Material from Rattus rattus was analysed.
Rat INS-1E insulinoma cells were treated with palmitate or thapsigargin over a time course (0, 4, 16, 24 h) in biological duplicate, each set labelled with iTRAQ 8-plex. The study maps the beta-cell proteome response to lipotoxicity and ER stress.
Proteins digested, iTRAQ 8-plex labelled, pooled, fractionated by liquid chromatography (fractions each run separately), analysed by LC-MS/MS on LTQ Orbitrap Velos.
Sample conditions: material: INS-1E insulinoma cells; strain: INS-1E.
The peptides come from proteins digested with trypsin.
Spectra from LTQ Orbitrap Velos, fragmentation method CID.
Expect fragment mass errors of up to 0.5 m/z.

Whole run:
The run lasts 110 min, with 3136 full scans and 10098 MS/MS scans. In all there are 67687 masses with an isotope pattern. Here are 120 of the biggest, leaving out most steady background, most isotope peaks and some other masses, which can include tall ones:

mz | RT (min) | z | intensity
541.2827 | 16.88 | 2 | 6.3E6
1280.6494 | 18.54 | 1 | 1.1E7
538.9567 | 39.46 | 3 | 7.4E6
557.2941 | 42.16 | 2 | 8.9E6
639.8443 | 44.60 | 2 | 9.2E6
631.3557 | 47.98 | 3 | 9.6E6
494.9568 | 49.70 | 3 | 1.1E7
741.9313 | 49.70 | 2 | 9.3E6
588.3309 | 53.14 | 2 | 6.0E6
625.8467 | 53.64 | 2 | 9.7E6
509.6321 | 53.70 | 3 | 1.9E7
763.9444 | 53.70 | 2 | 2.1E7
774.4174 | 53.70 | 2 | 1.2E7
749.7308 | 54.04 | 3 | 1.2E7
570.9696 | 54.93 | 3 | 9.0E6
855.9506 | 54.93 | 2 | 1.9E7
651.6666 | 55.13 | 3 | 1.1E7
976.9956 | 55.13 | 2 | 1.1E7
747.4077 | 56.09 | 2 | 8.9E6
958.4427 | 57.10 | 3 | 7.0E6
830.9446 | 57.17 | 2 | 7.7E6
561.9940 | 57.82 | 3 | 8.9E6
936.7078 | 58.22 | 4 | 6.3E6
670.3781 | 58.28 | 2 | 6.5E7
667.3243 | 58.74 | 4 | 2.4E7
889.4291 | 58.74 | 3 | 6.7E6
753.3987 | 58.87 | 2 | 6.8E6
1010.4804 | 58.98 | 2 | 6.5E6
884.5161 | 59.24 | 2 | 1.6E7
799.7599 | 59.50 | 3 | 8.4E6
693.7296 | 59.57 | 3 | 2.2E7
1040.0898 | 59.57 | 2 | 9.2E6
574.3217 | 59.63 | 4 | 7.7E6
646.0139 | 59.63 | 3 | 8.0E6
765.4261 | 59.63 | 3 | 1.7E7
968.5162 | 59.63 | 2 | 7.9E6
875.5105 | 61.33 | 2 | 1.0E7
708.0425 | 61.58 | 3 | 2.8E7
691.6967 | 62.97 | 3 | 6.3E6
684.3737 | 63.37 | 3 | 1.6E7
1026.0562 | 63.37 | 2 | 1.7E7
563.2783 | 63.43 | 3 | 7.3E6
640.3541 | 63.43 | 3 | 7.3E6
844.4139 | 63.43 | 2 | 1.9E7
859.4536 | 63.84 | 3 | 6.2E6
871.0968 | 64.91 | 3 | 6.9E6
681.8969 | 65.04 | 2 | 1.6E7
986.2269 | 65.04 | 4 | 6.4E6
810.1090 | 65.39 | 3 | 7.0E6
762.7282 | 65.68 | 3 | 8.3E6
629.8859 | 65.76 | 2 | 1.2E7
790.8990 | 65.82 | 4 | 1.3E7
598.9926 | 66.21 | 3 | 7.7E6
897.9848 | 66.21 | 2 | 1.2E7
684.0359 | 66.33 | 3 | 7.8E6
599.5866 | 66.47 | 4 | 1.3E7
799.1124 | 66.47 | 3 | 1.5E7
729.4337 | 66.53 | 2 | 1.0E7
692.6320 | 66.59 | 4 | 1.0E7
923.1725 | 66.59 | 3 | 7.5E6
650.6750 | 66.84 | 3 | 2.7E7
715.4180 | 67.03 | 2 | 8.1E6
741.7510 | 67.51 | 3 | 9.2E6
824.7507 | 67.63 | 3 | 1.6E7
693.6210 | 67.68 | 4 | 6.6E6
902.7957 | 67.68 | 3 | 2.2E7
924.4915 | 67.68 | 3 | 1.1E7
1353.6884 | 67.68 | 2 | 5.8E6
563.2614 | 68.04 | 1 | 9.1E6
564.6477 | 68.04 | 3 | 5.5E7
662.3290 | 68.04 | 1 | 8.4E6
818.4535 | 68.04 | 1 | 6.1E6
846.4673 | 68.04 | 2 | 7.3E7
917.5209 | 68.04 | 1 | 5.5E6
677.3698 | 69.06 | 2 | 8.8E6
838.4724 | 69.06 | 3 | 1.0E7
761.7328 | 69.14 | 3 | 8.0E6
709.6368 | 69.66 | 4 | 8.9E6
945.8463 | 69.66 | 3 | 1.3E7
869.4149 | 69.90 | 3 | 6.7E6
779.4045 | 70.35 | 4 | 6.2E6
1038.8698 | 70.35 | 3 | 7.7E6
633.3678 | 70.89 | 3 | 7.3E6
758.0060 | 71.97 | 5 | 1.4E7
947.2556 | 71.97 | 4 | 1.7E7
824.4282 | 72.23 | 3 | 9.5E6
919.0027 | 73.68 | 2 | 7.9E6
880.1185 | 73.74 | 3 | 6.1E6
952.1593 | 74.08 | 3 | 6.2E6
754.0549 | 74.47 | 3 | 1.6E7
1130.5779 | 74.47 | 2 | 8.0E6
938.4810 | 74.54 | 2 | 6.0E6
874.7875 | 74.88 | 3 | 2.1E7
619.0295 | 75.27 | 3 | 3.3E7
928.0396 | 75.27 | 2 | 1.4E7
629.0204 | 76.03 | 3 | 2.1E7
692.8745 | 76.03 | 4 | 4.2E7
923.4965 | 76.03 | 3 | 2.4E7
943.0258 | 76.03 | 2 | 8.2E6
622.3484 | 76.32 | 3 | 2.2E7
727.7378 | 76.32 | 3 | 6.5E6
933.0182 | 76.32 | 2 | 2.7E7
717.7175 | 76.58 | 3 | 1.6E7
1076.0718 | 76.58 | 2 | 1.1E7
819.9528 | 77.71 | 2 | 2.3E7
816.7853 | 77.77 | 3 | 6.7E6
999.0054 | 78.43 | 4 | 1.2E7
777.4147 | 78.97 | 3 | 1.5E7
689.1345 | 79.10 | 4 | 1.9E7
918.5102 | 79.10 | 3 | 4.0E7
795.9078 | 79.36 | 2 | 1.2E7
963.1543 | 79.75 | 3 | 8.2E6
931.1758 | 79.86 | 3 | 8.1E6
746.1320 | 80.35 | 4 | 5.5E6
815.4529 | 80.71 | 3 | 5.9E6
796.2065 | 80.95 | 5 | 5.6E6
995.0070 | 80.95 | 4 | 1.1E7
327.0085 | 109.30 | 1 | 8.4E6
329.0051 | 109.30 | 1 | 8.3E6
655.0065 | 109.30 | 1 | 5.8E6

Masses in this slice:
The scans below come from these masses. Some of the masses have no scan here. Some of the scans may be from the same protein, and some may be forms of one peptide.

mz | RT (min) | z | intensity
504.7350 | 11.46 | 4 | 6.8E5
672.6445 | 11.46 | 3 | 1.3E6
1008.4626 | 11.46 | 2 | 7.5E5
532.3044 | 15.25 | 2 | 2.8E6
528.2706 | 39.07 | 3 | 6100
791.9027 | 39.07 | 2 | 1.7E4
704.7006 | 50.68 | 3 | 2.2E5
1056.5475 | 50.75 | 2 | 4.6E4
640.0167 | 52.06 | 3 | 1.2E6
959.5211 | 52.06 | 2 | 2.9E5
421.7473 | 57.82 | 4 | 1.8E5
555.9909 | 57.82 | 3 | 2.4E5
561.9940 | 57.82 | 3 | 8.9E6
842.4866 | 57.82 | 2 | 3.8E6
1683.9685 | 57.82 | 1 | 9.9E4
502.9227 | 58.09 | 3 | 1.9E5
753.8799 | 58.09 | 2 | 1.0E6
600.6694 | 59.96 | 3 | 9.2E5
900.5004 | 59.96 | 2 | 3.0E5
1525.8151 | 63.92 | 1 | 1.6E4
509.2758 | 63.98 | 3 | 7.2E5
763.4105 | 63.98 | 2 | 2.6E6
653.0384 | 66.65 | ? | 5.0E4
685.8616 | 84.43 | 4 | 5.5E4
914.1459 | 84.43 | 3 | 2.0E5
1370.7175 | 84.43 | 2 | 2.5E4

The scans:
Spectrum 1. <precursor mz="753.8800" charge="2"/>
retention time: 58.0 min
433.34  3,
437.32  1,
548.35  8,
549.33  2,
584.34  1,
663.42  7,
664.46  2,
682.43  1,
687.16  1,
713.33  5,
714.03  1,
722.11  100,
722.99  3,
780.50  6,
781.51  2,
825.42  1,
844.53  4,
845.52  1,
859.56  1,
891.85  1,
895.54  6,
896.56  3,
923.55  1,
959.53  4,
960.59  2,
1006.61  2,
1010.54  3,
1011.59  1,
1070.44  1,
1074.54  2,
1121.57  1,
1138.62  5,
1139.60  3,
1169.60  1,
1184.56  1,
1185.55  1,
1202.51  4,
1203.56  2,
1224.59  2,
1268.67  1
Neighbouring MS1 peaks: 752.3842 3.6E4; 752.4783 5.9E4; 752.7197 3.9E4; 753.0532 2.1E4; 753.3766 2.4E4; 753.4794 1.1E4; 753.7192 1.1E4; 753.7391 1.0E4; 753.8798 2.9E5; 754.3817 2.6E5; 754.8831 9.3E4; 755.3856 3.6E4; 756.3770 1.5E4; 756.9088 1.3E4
Suggested sequence: [iTRAQ8plex]-QDDM[Oxidation]LFYVR
Estimated confidence: strong
From: Uncharacterized protein KIAA0930 homolog (Q4G008, Rattus norvegicus)
Identified fragments:
433.34: b1
437.32: y3
548.35: b2
549.33: b2+i
663.42: b3
664.46: b3+i
844.53: y6
845.52: y6+i
895.54: a5
959.53: y7
960.59: y7+i
1074.54: y8

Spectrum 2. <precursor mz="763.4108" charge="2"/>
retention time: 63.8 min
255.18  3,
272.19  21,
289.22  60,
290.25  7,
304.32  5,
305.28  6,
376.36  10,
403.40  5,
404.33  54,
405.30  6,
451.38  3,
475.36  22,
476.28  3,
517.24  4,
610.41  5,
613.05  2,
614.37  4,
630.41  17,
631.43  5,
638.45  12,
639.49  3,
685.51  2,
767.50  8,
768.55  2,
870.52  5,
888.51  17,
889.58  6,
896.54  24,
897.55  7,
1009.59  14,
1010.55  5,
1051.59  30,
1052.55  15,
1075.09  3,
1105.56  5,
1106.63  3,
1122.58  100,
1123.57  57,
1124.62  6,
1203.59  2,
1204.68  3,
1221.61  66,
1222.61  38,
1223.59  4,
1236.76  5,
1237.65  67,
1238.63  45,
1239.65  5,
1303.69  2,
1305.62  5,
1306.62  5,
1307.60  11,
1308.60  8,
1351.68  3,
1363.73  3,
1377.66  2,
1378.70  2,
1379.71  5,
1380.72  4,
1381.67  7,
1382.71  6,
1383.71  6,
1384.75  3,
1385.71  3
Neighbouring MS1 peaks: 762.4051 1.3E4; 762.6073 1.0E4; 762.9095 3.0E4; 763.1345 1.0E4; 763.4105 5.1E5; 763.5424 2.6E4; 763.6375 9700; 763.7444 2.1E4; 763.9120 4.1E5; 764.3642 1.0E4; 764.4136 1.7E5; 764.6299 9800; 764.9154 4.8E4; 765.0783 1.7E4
Suggested sequence: [iTRAQ8plex]-VAYEELLDNR
Estimated confidence: very strong
From: Seizure 6-like protein 2 (Sez6l2, A6I9J3, Rattus norvegicus)
Identified fragments:
272.19: y2-NH3
289.22: y2
376.36: a1
404.33: b1 or y3
475.36: b2
476.28: b2+i
517.24: y4
610.41: a3
630.41: y5
631.43: y5+i
638.45: b3
639.49: b3+i
767.50: b4
768.55: b4+i
870.52: y7-H2O
888.51: y7
889.58: y7+i
896.54: b5
897.55: b5+i
1009.59: b6
1010.55: b6+i
1051.59: y8
1052.55: y8+i
1105.56: y9-NH3
1106.63: y9-NH3+i
1122.58: y9
1123.57: y9+i
1237.65: b8
1238.63: b8+i
1351.68: b9

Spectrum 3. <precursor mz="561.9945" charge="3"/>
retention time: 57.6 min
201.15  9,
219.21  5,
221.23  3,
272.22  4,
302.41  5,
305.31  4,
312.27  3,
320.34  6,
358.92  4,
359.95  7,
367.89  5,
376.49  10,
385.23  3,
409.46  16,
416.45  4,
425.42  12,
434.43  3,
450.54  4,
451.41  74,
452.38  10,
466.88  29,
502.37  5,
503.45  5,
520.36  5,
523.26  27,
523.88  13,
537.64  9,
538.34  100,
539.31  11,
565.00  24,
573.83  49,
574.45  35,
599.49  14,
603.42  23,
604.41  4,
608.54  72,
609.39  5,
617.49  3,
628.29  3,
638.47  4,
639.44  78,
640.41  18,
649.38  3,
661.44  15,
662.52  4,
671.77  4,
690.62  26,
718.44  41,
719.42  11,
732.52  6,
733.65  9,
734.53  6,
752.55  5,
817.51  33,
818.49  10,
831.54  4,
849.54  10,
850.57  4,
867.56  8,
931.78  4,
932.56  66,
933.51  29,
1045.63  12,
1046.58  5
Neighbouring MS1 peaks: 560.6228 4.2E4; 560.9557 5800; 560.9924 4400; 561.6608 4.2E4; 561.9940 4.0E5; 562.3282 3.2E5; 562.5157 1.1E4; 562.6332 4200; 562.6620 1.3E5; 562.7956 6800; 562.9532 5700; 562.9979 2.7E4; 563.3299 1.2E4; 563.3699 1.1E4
Suggested sequence: [iTRAQ8plex]-AGDLGVDLTSK[iTRAQ8plex]
Estimated confidence: very strong
From: Electron transfer flavoprotein subunit beta (Etfb, Q68FU3, Rattus norvegicus)
Identified fragments:
320.34: y3^2
359.95: b5^2
409.46: b6^2
425.42: y5-H2O^2
451.41: y1
452.38: y1+i
466.88: b7^2
523.26: b8^2
538.34: y2
539.31: y2+i
565.00: b9-H2O^2
573.83: b9^2
608.54: b10-H2O^2
639.44: y3
640.41: y3+i
661.44: b4
662.52: b4+i
718.44: b5
719.42: b5+i
752.55: y4
817.51: b6
818.49: b6+i
849.54: y5-H2O
867.56: y5
932.56: b7
933.51: b7+i
1045.63: b8
1046.58: b8+i

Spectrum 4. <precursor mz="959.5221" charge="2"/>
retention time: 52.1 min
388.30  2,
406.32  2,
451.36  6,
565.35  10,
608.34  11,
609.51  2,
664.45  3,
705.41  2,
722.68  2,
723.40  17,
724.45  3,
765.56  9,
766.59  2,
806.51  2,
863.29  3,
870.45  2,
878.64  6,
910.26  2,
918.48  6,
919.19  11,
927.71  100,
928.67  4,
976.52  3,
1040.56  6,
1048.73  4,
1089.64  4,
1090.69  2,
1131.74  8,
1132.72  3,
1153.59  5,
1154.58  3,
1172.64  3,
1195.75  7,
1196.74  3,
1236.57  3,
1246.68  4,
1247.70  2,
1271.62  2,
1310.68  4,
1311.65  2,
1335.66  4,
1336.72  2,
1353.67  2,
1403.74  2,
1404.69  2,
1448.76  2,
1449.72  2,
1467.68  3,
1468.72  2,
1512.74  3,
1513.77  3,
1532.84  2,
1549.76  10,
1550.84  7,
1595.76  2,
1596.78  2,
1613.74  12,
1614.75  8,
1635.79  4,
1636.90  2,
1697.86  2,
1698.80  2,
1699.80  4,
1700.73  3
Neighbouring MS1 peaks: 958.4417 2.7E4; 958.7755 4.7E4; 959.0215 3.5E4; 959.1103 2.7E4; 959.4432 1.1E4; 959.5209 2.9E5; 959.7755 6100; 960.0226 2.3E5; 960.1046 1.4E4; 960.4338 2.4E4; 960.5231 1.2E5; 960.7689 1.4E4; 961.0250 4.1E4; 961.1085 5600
Suggested sequence: [iTRAQ8plex]-TSDDM[Oxidation]GLLTVNK[iTRAQ8plex]
Estimated confidence: very strong
From: Bifunctional epoxide hydrolase 2 (Ephx2, P80299, Rattus norvegicus)
Identified fragments:
406.32: b1
451.36: y1
565.35: y2
608.34: b3
609.51: b3+i
664.45: y3
705.41: b4-H2O
723.40: b4
724.45: b4+i
765.56: y4
766.59: y4+i
870.45: b5
878.64: y5
1040.56: b7
1048.73: y7
1153.59: b8
1154.58: b8+i
1195.75: y8
1196.74: y8+i
1236.57: b9-H2O
1310.68: y9
1311.65: y9+i
1335.66: b10-H2O
1353.67: b10
1467.68: b11
1468.72: b11+i
1512.74: y11

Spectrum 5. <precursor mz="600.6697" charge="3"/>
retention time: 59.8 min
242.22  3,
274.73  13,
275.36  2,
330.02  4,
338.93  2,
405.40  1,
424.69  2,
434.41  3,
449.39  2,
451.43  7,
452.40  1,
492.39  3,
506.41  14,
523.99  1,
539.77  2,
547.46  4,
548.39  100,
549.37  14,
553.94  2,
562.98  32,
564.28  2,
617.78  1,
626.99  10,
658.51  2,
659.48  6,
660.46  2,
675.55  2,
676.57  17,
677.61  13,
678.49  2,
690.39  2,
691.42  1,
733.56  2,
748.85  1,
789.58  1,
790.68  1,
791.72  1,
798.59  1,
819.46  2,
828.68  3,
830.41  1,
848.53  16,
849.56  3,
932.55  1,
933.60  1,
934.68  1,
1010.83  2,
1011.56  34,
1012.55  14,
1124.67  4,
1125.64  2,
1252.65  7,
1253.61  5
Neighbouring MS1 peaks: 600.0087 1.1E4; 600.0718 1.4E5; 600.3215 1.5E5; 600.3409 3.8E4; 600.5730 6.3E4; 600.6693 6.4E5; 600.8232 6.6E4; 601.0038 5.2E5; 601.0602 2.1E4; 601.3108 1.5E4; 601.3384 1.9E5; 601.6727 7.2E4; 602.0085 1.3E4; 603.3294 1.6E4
Suggested sequence: [iTRAQ8plex]-EELGDYLQPK[iTRAQ8plex]
Estimated confidence: very strong
From: Large ribosomal subunit protein mL46 (Mrpl46, Q5RK00, Rattus norvegicus)
Identified fragments:
274.73: y2^2
451.43: y1
452.40: y1+i
506.41: b6^2
548.39: y2
549.37: y2+i
562.98: y7^2 or b7^2
626.99: b8^2
676.57: y3 or b3
848.53: b5
849.56: b5+i
1011.56: b6
1012.55: b6+i
1252.65: b8
1253.61: b8+i

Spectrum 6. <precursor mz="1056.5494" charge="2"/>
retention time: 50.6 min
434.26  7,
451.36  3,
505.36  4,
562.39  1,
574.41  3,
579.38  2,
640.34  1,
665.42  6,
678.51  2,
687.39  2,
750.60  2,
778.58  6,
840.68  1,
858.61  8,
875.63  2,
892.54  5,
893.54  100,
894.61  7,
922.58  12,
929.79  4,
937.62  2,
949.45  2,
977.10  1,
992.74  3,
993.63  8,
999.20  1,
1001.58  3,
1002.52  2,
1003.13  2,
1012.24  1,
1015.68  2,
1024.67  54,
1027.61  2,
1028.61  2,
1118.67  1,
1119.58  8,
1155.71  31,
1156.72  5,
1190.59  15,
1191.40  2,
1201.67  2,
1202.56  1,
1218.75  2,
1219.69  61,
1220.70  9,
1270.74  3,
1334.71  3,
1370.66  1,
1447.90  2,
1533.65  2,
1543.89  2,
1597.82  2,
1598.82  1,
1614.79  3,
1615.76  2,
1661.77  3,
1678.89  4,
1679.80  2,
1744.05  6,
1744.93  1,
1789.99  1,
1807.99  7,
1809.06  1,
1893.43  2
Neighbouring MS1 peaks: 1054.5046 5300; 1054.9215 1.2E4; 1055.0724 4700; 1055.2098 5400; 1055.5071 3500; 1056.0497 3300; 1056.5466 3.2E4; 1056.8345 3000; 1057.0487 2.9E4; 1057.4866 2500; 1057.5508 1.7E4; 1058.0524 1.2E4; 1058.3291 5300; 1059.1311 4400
Suggested sequence: [iTRAQ8plex]-EAC[Carbamidomethyl]LDPEAPM[Oxidation]VQK[iTRAQ8plex]
Estimated confidence: very strong
From: Growth-regulated alpha protein (Cxcl1, P14095, Rattus norvegicus)
Identified fragments:
434.26: b1
451.36: y1
505.36: b2
579.38: y2
665.42: b3
678.51: y3
778.58: b4
893.54: b5
894.61: b5+i
922.58: y5
993.63: y6
1119.58: b7
1190.59: b8
1191.40: b8+i
1219.69: y8
1220.70: y8+i
1334.71: y9
1678.89: y12
1679.80: y12+i

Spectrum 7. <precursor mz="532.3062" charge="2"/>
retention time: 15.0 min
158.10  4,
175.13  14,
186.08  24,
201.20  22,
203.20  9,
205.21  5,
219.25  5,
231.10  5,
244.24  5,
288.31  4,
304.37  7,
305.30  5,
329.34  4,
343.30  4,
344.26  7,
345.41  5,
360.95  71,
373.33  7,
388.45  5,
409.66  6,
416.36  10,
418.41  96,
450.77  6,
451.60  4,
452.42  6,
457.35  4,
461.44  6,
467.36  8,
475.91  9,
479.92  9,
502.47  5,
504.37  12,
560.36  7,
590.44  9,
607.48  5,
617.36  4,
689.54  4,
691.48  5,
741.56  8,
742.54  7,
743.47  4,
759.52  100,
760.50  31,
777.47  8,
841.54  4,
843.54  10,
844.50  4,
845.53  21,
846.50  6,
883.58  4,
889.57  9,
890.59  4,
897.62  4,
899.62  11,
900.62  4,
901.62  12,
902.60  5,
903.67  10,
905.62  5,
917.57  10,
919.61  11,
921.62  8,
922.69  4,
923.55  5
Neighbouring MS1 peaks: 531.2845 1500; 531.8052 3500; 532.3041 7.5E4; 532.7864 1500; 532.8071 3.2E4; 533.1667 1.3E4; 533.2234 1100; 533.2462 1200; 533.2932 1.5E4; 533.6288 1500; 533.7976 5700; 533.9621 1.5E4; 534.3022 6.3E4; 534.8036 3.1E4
Suggested sequence: no peptide assigned

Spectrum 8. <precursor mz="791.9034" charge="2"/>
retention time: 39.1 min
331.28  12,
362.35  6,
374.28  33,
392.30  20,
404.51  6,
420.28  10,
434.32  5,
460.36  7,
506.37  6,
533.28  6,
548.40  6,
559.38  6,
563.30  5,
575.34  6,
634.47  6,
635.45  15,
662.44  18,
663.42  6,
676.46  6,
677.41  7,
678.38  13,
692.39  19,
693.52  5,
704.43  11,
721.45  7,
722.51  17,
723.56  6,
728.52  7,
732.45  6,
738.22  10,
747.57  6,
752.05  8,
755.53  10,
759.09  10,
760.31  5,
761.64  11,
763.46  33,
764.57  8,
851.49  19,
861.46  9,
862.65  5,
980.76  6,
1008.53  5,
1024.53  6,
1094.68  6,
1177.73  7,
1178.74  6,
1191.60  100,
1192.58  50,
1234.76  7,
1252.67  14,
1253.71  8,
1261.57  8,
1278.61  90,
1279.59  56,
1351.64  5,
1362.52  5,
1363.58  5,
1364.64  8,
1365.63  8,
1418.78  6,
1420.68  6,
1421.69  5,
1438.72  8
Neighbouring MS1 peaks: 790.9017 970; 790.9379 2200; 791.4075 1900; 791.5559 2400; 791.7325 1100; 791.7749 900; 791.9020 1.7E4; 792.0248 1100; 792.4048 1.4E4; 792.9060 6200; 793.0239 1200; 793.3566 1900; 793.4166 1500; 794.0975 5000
Suggested sequence: [iTRAQ8plex]-SPNEEYVEVGR
Estimated confidence: very strong
From: cAMP-dependent protein kinase type I-beta regulatory subunit (Prkar1b, P81377, Rattus norvegicus)
Identified fragments:
331.28: y3
392.30: b1
460.36: y4
559.38: y5
575.34: a3
704.43: a4 or y6-H2O
722.51: y6
723.56: y6+i
732.45: b4
851.49: y7
861.46: b5
862.65: b5+i
1024.53: b6
1094.68: y9
1191.60: y10
1192.58: y10+i
1234.76: b8-H2O
1252.67: b8
1253.71: b8+i
1351.64: b9

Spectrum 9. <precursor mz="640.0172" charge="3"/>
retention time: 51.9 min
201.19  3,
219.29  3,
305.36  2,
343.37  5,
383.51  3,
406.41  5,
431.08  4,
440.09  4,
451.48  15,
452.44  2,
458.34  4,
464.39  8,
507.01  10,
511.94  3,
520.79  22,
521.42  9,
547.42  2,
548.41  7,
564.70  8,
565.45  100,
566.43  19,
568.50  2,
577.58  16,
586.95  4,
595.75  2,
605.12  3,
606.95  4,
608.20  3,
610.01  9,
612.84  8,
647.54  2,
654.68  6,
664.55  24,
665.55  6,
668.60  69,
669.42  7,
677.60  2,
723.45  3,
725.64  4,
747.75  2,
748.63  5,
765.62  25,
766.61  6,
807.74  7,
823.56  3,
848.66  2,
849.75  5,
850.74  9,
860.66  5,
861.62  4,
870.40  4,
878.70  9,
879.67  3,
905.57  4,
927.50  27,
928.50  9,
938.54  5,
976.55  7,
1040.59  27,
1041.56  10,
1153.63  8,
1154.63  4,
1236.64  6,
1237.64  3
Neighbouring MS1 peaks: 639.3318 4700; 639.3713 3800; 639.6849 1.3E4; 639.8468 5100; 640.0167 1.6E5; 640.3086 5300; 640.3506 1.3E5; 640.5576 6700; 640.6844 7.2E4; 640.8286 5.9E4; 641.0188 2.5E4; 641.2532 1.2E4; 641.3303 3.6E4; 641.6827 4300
The same neutral mass as scan 4, in a different charge state and at about the same time. Recurring here: scan 4's b5, b7, b8, y1, y2, y3, y4 and y5.
Suggested sequence: [iTRAQ8plex]-TSDDM[Oxidation]GLLTVNK[iTRAQ8plex]
Estimated confidence: very strong
From: Bifunctional epoxide hydrolase 2 (Ephx2, P80299, Rattus norvegicus)
Identified fragments:
406.41: b1
451.48: y1
452.44: y1+i
464.39: b6^2
511.94: b7-H2O^2
520.79: b7^2
547.42: y2-H2O
548.41: y2-NH3
565.45: y2
566.43: y2+i
577.58: b8^2
664.55: y3
665.55: y3+i
668.60: b10-H2O^2
677.60: b10^2
723.45: b4
765.62: y4
766.61: y4+i
860.66: y5-H2O
870.40: b5
878.70: y5
879.67: y5+i
927.50: b6
928.50: b6+i
1040.59: b7
1041.56: b7+i
1153.63: b8
1154.63: b8+i

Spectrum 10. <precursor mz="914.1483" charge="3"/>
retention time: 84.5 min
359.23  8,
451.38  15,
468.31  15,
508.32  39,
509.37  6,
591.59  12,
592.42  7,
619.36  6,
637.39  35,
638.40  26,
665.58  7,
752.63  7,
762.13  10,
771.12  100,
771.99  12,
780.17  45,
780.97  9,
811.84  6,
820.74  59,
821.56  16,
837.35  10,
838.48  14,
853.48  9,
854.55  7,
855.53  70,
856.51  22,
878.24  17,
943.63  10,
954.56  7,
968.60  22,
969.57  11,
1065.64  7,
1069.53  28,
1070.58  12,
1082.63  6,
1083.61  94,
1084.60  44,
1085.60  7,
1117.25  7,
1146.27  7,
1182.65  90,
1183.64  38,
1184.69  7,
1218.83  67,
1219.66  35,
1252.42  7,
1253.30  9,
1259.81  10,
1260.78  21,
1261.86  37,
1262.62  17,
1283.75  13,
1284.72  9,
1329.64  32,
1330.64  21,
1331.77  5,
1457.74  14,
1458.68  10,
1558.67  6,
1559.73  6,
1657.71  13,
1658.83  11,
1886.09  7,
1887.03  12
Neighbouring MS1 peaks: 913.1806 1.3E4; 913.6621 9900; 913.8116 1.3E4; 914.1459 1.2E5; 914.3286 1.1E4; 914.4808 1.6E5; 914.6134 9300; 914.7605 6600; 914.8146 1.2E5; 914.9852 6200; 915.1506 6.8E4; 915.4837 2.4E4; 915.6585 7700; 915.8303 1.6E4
Suggested sequence: [iTRAQ8plex]-YGINTTDIFQTVDLW[Dioxidation]EGK[iTRAQ8plex]
Estimated confidence: strong
From: Transgelin-2 (Tagln2, Q5XFX0, Rattus norvegicus)
Identified fragments:
451.38: y1
468.31: b1
508.32: y2
509.37: y2+i
619.36: y3-H2O
637.39: y3
665.58: b9^2
752.63: b4
771.12: b11-H2O^2 or y10-H2O^2
780.17: y10^2 or b11^2
820.74: b12-H2O^2
838.48: y4-NH3
853.48: b5
855.53: y4
856.51: y4+i
878.24: b13-H2O^2
943.63: b14^2
954.56: b6
968.60: y5
969.57: y5+i
1065.64: y6-H2O
1069.53: b7
1070.58: b7+i
1083.61: y6
1084.60: y6+i
1117.25: b16^2
1182.65: y7 or b8
1283.75: y8
1284.72: y8+i
1329.64: b9
1330.64: b9+i
1457.74: b10
1458.68: b10+i
1886.09: b14

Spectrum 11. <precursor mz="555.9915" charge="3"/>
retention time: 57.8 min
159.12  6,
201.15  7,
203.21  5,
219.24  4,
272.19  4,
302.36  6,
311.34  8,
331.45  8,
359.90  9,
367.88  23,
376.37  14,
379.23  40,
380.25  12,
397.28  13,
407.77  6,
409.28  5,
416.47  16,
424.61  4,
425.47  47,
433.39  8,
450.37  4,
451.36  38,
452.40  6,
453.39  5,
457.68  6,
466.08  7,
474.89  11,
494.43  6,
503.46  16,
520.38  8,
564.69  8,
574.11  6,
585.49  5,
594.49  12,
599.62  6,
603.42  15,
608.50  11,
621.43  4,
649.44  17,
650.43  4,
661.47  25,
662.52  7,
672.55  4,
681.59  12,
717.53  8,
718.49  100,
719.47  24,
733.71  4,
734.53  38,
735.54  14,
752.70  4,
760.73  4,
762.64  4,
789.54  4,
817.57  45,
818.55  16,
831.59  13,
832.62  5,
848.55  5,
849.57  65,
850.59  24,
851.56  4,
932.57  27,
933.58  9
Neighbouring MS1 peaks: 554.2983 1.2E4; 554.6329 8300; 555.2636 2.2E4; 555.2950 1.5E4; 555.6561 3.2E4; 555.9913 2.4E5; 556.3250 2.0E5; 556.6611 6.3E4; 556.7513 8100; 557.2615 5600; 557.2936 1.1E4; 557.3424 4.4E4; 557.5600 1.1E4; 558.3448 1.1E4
Suggested sequence: [iTRAQ8plex]-AGDLGVDLT[Dehydrated]SK[iTRAQ8plex]
Estimated confidence: weak
Could also be: [iTRAQ8plex]-AGDLGVDLTS[Dehydrated]K[iTRAQ8plex] (weak)
From: Electron transfer flavoprotein subunit beta (Etfb, Q68FU3, Rattus norvegicus)
Identified fragments, assuming the first:
311.34: y3^2
331.45: b4^2
359.90: b5^2
367.88: y4^2
376.37: b1
409.28: b6^2
416.47: y5-H2O^2
425.47: y5^2
451.36: y1
452.40: y1+i
474.89: y6^2
503.46: y7^2
520.38: a3 or y2-H2O
603.42: y3-H2O
608.50: b10^2 or y9-H2O^2
621.43: y3
661.47: b4
662.52: b4+i
717.53: y4-NH3
718.49: b5
719.47: b5+i
734.53: y4
735.54: y4+i
817.57: b6
818.55: b6+i
831.59: y5-H2O
832.62: y5-H2O+i
849.57: y5
850.59: y5+i
932.57: b7
933.58: b7+i

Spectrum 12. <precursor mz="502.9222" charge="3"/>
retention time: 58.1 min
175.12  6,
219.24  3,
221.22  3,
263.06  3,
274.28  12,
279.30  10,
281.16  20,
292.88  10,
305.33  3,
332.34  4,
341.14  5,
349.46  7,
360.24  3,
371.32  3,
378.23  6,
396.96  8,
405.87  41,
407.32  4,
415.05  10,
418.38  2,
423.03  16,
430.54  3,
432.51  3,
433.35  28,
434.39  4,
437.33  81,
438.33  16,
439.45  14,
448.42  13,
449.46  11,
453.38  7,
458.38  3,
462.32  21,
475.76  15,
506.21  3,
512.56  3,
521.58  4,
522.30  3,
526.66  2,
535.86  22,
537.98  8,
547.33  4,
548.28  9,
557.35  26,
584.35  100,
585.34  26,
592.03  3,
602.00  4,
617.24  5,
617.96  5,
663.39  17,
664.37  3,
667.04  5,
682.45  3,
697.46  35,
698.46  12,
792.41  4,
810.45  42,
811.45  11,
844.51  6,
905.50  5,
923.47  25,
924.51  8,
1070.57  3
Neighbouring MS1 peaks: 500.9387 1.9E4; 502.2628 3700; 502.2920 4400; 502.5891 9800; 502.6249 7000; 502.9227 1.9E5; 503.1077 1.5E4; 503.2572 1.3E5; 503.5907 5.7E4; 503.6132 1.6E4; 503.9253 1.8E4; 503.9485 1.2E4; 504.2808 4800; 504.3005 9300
Same neutral mass as scan 1, in a different charge state and at about the same time. Shared peaks include that scan's b1, b2, b3, y3 and y6.
Suggested sequence: [iTRAQ8plex]-QDDM[Oxidation]LFYVR
Estimated confidence: very strong
From: Uncharacterized protein KIAA0930 homolog (Q4G008, Rattus norvegicus)
Identified fragments:
175.12: y1
219.24: y3^2
274.28: y2
292.88: y4^2
349.46: y5^2
396.96: b4-H2O^2
405.87: b4^2
423.03: y6^2
433.35: b1
434.39: b1+i
437.33: y3
438.33: y3+i
453.38: b5-H2O^2
462.32: b5^2
535.86: b6^2
537.98: y8^2
548.28: b2
584.35: y4
585.34: y4+i
663.39: b3
664.37: b3+i
667.04: b8^2
697.46: y5
698.46: y5+i
792.41: b4-H2O
810.45: b4
811.45: b4+i
844.51: y6
905.50: b5-H2O
923.47: b5
924.51: b5+i
1070.57: b6

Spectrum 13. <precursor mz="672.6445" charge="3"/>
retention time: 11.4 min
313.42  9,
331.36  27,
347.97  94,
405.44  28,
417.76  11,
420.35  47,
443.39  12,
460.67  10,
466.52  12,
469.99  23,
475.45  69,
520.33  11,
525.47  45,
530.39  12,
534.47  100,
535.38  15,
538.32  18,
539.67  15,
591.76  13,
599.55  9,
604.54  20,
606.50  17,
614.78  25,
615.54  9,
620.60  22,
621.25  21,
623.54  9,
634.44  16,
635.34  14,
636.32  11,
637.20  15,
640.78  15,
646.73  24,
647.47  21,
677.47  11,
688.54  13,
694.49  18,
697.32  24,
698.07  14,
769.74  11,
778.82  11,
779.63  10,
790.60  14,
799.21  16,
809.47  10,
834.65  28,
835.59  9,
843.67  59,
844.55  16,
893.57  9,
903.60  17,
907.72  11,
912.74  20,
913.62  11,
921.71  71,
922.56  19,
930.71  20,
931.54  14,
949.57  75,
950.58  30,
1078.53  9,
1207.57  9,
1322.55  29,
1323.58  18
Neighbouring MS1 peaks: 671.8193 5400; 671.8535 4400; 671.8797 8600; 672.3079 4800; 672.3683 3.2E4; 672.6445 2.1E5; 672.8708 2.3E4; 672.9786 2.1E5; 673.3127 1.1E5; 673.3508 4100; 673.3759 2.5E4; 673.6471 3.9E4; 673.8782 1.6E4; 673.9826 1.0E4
Suggested sequence: [iTRAQ8plex]-DREEDEEDAYERR
Estimated confidence: very strong
From: RNA-binding protein 25 (Rbm25, A0A8I6GMR5, Rattus norvegicus)
Identified fragments:
331.36: y2
347.97: y5^2
405.44: y6^2
420.35: b1
469.99: y7^2
475.45: b5^2
525.47: y8-H2O^2
534.47: y8^2
591.76: y9^2
604.54: b7^2
623.54: y4
677.47: a3 or y5-NH3
688.54: b9-H2O^2 or b3-NH3
694.49: y5
697.32: b9^2
799.21: y12^2
809.47: y6
834.65: b11-H2O^2 or b4
843.67: b11^2
921.71: b12^2
949.57: b5
950.58: b5+i
1078.53: b6
1207.57: b7

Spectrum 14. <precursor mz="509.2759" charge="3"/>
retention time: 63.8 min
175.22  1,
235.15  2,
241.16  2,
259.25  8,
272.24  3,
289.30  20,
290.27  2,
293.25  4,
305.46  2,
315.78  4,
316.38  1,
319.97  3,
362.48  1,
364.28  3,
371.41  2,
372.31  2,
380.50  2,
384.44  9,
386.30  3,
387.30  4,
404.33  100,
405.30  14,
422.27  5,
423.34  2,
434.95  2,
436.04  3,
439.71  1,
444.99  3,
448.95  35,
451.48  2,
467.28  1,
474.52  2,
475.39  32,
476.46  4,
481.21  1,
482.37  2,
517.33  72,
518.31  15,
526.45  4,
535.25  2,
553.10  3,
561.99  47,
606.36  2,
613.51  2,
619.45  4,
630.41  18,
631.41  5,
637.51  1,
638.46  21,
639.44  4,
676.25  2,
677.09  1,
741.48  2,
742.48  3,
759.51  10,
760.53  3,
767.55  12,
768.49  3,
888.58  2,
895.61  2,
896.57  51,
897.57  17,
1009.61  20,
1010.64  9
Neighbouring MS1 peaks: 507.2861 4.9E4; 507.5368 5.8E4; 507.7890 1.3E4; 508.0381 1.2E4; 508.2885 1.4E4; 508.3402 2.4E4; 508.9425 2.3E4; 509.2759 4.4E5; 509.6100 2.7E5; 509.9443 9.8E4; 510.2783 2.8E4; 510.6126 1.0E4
The same neutral mass as scan 2, at another charge and at about the same time. Shared peaks include that scan's b3, b4, b5, b6, y2, y4, y5 and y7.
Suggested sequence: [iTRAQ8plex]-VAYEELLDNR
Estimated confidence: very strong
From: Seizure 6-like protein 2 (Sez6l2, A6I9J3, Rattus norvegicus)
Identified fragments:
259.25: y4^2
272.24: y2-NH3
289.30: y2
315.78: y5^2
380.50: y6^2
384.44: b4^2
386.30: y3-H2O
387.30: y3-NH3
404.33: b1 or y3
444.99: y7^2
448.95: b5^2
475.39: b2
476.46: b2+i
517.33: y4
518.31: y4+i
526.45: y8^2
561.99: y9^2 or b7^2
619.45: b8^2
630.41: y5
631.41: y5+i
638.46: b3
639.44: b3+i
742.48: y6-NH3
759.51: y6
760.53: y6+i
767.55: b4
768.49: b4+i
888.58: y7
896.57: b5
897.57: b5+i
1009.61: b6
1010.64: b6+i

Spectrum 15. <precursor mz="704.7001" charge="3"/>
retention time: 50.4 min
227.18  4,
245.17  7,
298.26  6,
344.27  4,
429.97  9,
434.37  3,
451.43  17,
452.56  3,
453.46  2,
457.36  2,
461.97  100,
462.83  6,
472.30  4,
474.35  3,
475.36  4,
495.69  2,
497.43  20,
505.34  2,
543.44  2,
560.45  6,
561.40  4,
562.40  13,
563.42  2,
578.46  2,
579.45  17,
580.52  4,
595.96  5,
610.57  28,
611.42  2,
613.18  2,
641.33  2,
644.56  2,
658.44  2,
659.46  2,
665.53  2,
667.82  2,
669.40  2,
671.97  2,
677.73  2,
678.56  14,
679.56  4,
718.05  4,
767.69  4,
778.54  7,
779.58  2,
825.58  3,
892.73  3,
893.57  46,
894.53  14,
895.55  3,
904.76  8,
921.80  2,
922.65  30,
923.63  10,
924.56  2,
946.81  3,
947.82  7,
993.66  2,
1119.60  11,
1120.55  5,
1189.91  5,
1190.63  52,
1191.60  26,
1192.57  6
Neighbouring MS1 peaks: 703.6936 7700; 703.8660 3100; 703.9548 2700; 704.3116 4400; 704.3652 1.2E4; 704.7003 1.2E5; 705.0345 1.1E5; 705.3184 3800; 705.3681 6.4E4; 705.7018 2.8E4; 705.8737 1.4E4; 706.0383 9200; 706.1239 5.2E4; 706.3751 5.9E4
The same neutral mass as scan 6, at another charge and at about the same time. Shared peaks include that scan's b5, b7, b8, y1, y2, y3, y5 and y6.
Suggested sequence: [iTRAQ8plex]-EAC[Carbamidomethyl]LDPEAPM[Oxidation]VQK[iTRAQ8plex]
Estimated confidence: very strong
From: Growth-regulated alpha protein (Cxcl1, P14095, Rattus norvegicus)
Identified fragments:
451.43: y1
452.56: y1+i
461.97: y5^2
497.43: y6^2
505.34: b2
560.45: b7^2
579.45: y2
580.52: y2+i
595.96: b8^2
610.57: y8^2
678.56: y3
679.56: y3+i
718.05: b10^2
767.69: b11^2
778.54: b4
779.58: b4+i
825.58: y4
893.57: b5
894.53: b5+i
904.76: y5-H2O
922.65: y5
923.63: y5+i
993.66: y6
1119.60: b7
1120.55: b7+i
1190.63: b8
1191.60: b8+i

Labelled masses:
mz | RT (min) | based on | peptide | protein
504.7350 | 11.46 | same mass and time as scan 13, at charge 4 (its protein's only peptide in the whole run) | [iTRAQ8plex]-DREEDEEDAYERR | Rbm25 (rests on one peptide)
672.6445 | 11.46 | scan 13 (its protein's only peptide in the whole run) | [iTRAQ8plex]-DREEDEEDAYERR | Rbm25 (rests on one peptide)
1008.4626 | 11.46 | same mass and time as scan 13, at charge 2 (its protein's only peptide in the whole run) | [iTRAQ8plex]-DREEDEEDAYERR | Rbm25 (rests on one peptide)
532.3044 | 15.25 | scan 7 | no label | -
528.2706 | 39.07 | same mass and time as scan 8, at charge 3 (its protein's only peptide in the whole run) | [iTRAQ8plex]-SPNEEYVEVGR | Prkar1b (rests on one peptide)
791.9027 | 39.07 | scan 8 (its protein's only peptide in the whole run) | [iTRAQ8plex]-SPNEEYVEVGR | Prkar1b (rests on one peptide)
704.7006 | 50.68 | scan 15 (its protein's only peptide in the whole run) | [iTRAQ8plex]-EAC[Carbamidomethyl]LDPEAPM[Oxidation]VQK[iTRAQ8plex] | Cxcl1 (rests on one peptide)
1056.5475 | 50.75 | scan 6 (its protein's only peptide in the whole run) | [iTRAQ8plex]-EAC[Carbamidomethyl]LDPEAPM[Oxidation]VQK[iTRAQ8plex] | Cxcl1 (rests on one peptide)
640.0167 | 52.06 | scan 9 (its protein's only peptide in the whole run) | [iTRAQ8plex]-TSDDM[Oxidation]GLLTVNK[iTRAQ8plex] | Ephx2 (rests on one peptide)
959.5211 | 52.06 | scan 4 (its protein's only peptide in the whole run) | [iTRAQ8plex]-TSDDM[Oxidation]GLLTVNK[iTRAQ8plex] | Ephx2 (rests on one peptide)
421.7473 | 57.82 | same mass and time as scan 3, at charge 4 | [iTRAQ8plex]-AGDLGVDLTSK[iTRAQ8plex] | Etfb
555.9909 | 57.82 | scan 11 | [iTRAQ8plex]-AGDLGVDLT[Dehydrated]SK[iTRAQ8plex] (site uncertain) | Etfb
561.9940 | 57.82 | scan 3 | [iTRAQ8plex]-AGDLGVDLTSK[iTRAQ8plex] | Etfb
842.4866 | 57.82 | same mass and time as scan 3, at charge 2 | [iTRAQ8plex]-AGDLGVDLTSK[iTRAQ8plex] | Etfb
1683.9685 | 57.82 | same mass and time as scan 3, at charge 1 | [iTRAQ8plex]-AGDLGVDLTSK[iTRAQ8plex] | Etfb
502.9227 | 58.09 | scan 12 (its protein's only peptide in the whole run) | [iTRAQ8plex]-QDDM[Oxidation]LFYVR | Uncharacterized protein KIAA0930 homolog (Q4G008) (rests on one peptide)
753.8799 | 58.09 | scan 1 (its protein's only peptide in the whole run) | [iTRAQ8plex]-QDDM[Oxidation]LFYVR | Uncharacterized protein KIAA0930 homolog (Q4G008) (rests on one peptide)
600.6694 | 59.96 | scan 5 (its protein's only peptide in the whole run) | [iTRAQ8plex]-EELGDYLQPK[iTRAQ8plex] | Mrpl46 (rests on one peptide)
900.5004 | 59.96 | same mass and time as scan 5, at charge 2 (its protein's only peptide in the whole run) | [iTRAQ8plex]-EELGDYLQPK[iTRAQ8plex] | Mrpl46 (rests on one peptide)
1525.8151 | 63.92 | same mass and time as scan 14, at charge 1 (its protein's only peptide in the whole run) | [iTRAQ8plex]-VAYEELLDNR | Sez6l2 (rests on one peptide)
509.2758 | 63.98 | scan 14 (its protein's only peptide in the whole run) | [iTRAQ8plex]-VAYEELLDNR | Sez6l2 (rests on one peptide)
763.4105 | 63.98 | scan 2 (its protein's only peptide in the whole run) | [iTRAQ8plex]-VAYEELLDNR | Sez6l2 (rests on one peptide)
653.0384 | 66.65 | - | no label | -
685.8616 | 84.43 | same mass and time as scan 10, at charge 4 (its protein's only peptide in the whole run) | [iTRAQ8plex]-YGINTTDIFQTVDLW[Dioxidation]EGK[iTRAQ8plex] | Tagln2 (rests on one peptide)
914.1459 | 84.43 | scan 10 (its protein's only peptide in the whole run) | [iTRAQ8plex]-YGINTTDIFQTVDLW[Dioxidation]EGK[iTRAQ8plex] | Tagln2 (rests on one peptide)
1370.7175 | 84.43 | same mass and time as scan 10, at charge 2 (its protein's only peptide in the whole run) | [iTRAQ8plex]-YGINTTDIFQTVDLW[Dioxidation]EGK[iTRAQ8plex] | Tagln2 (rests on one peptide)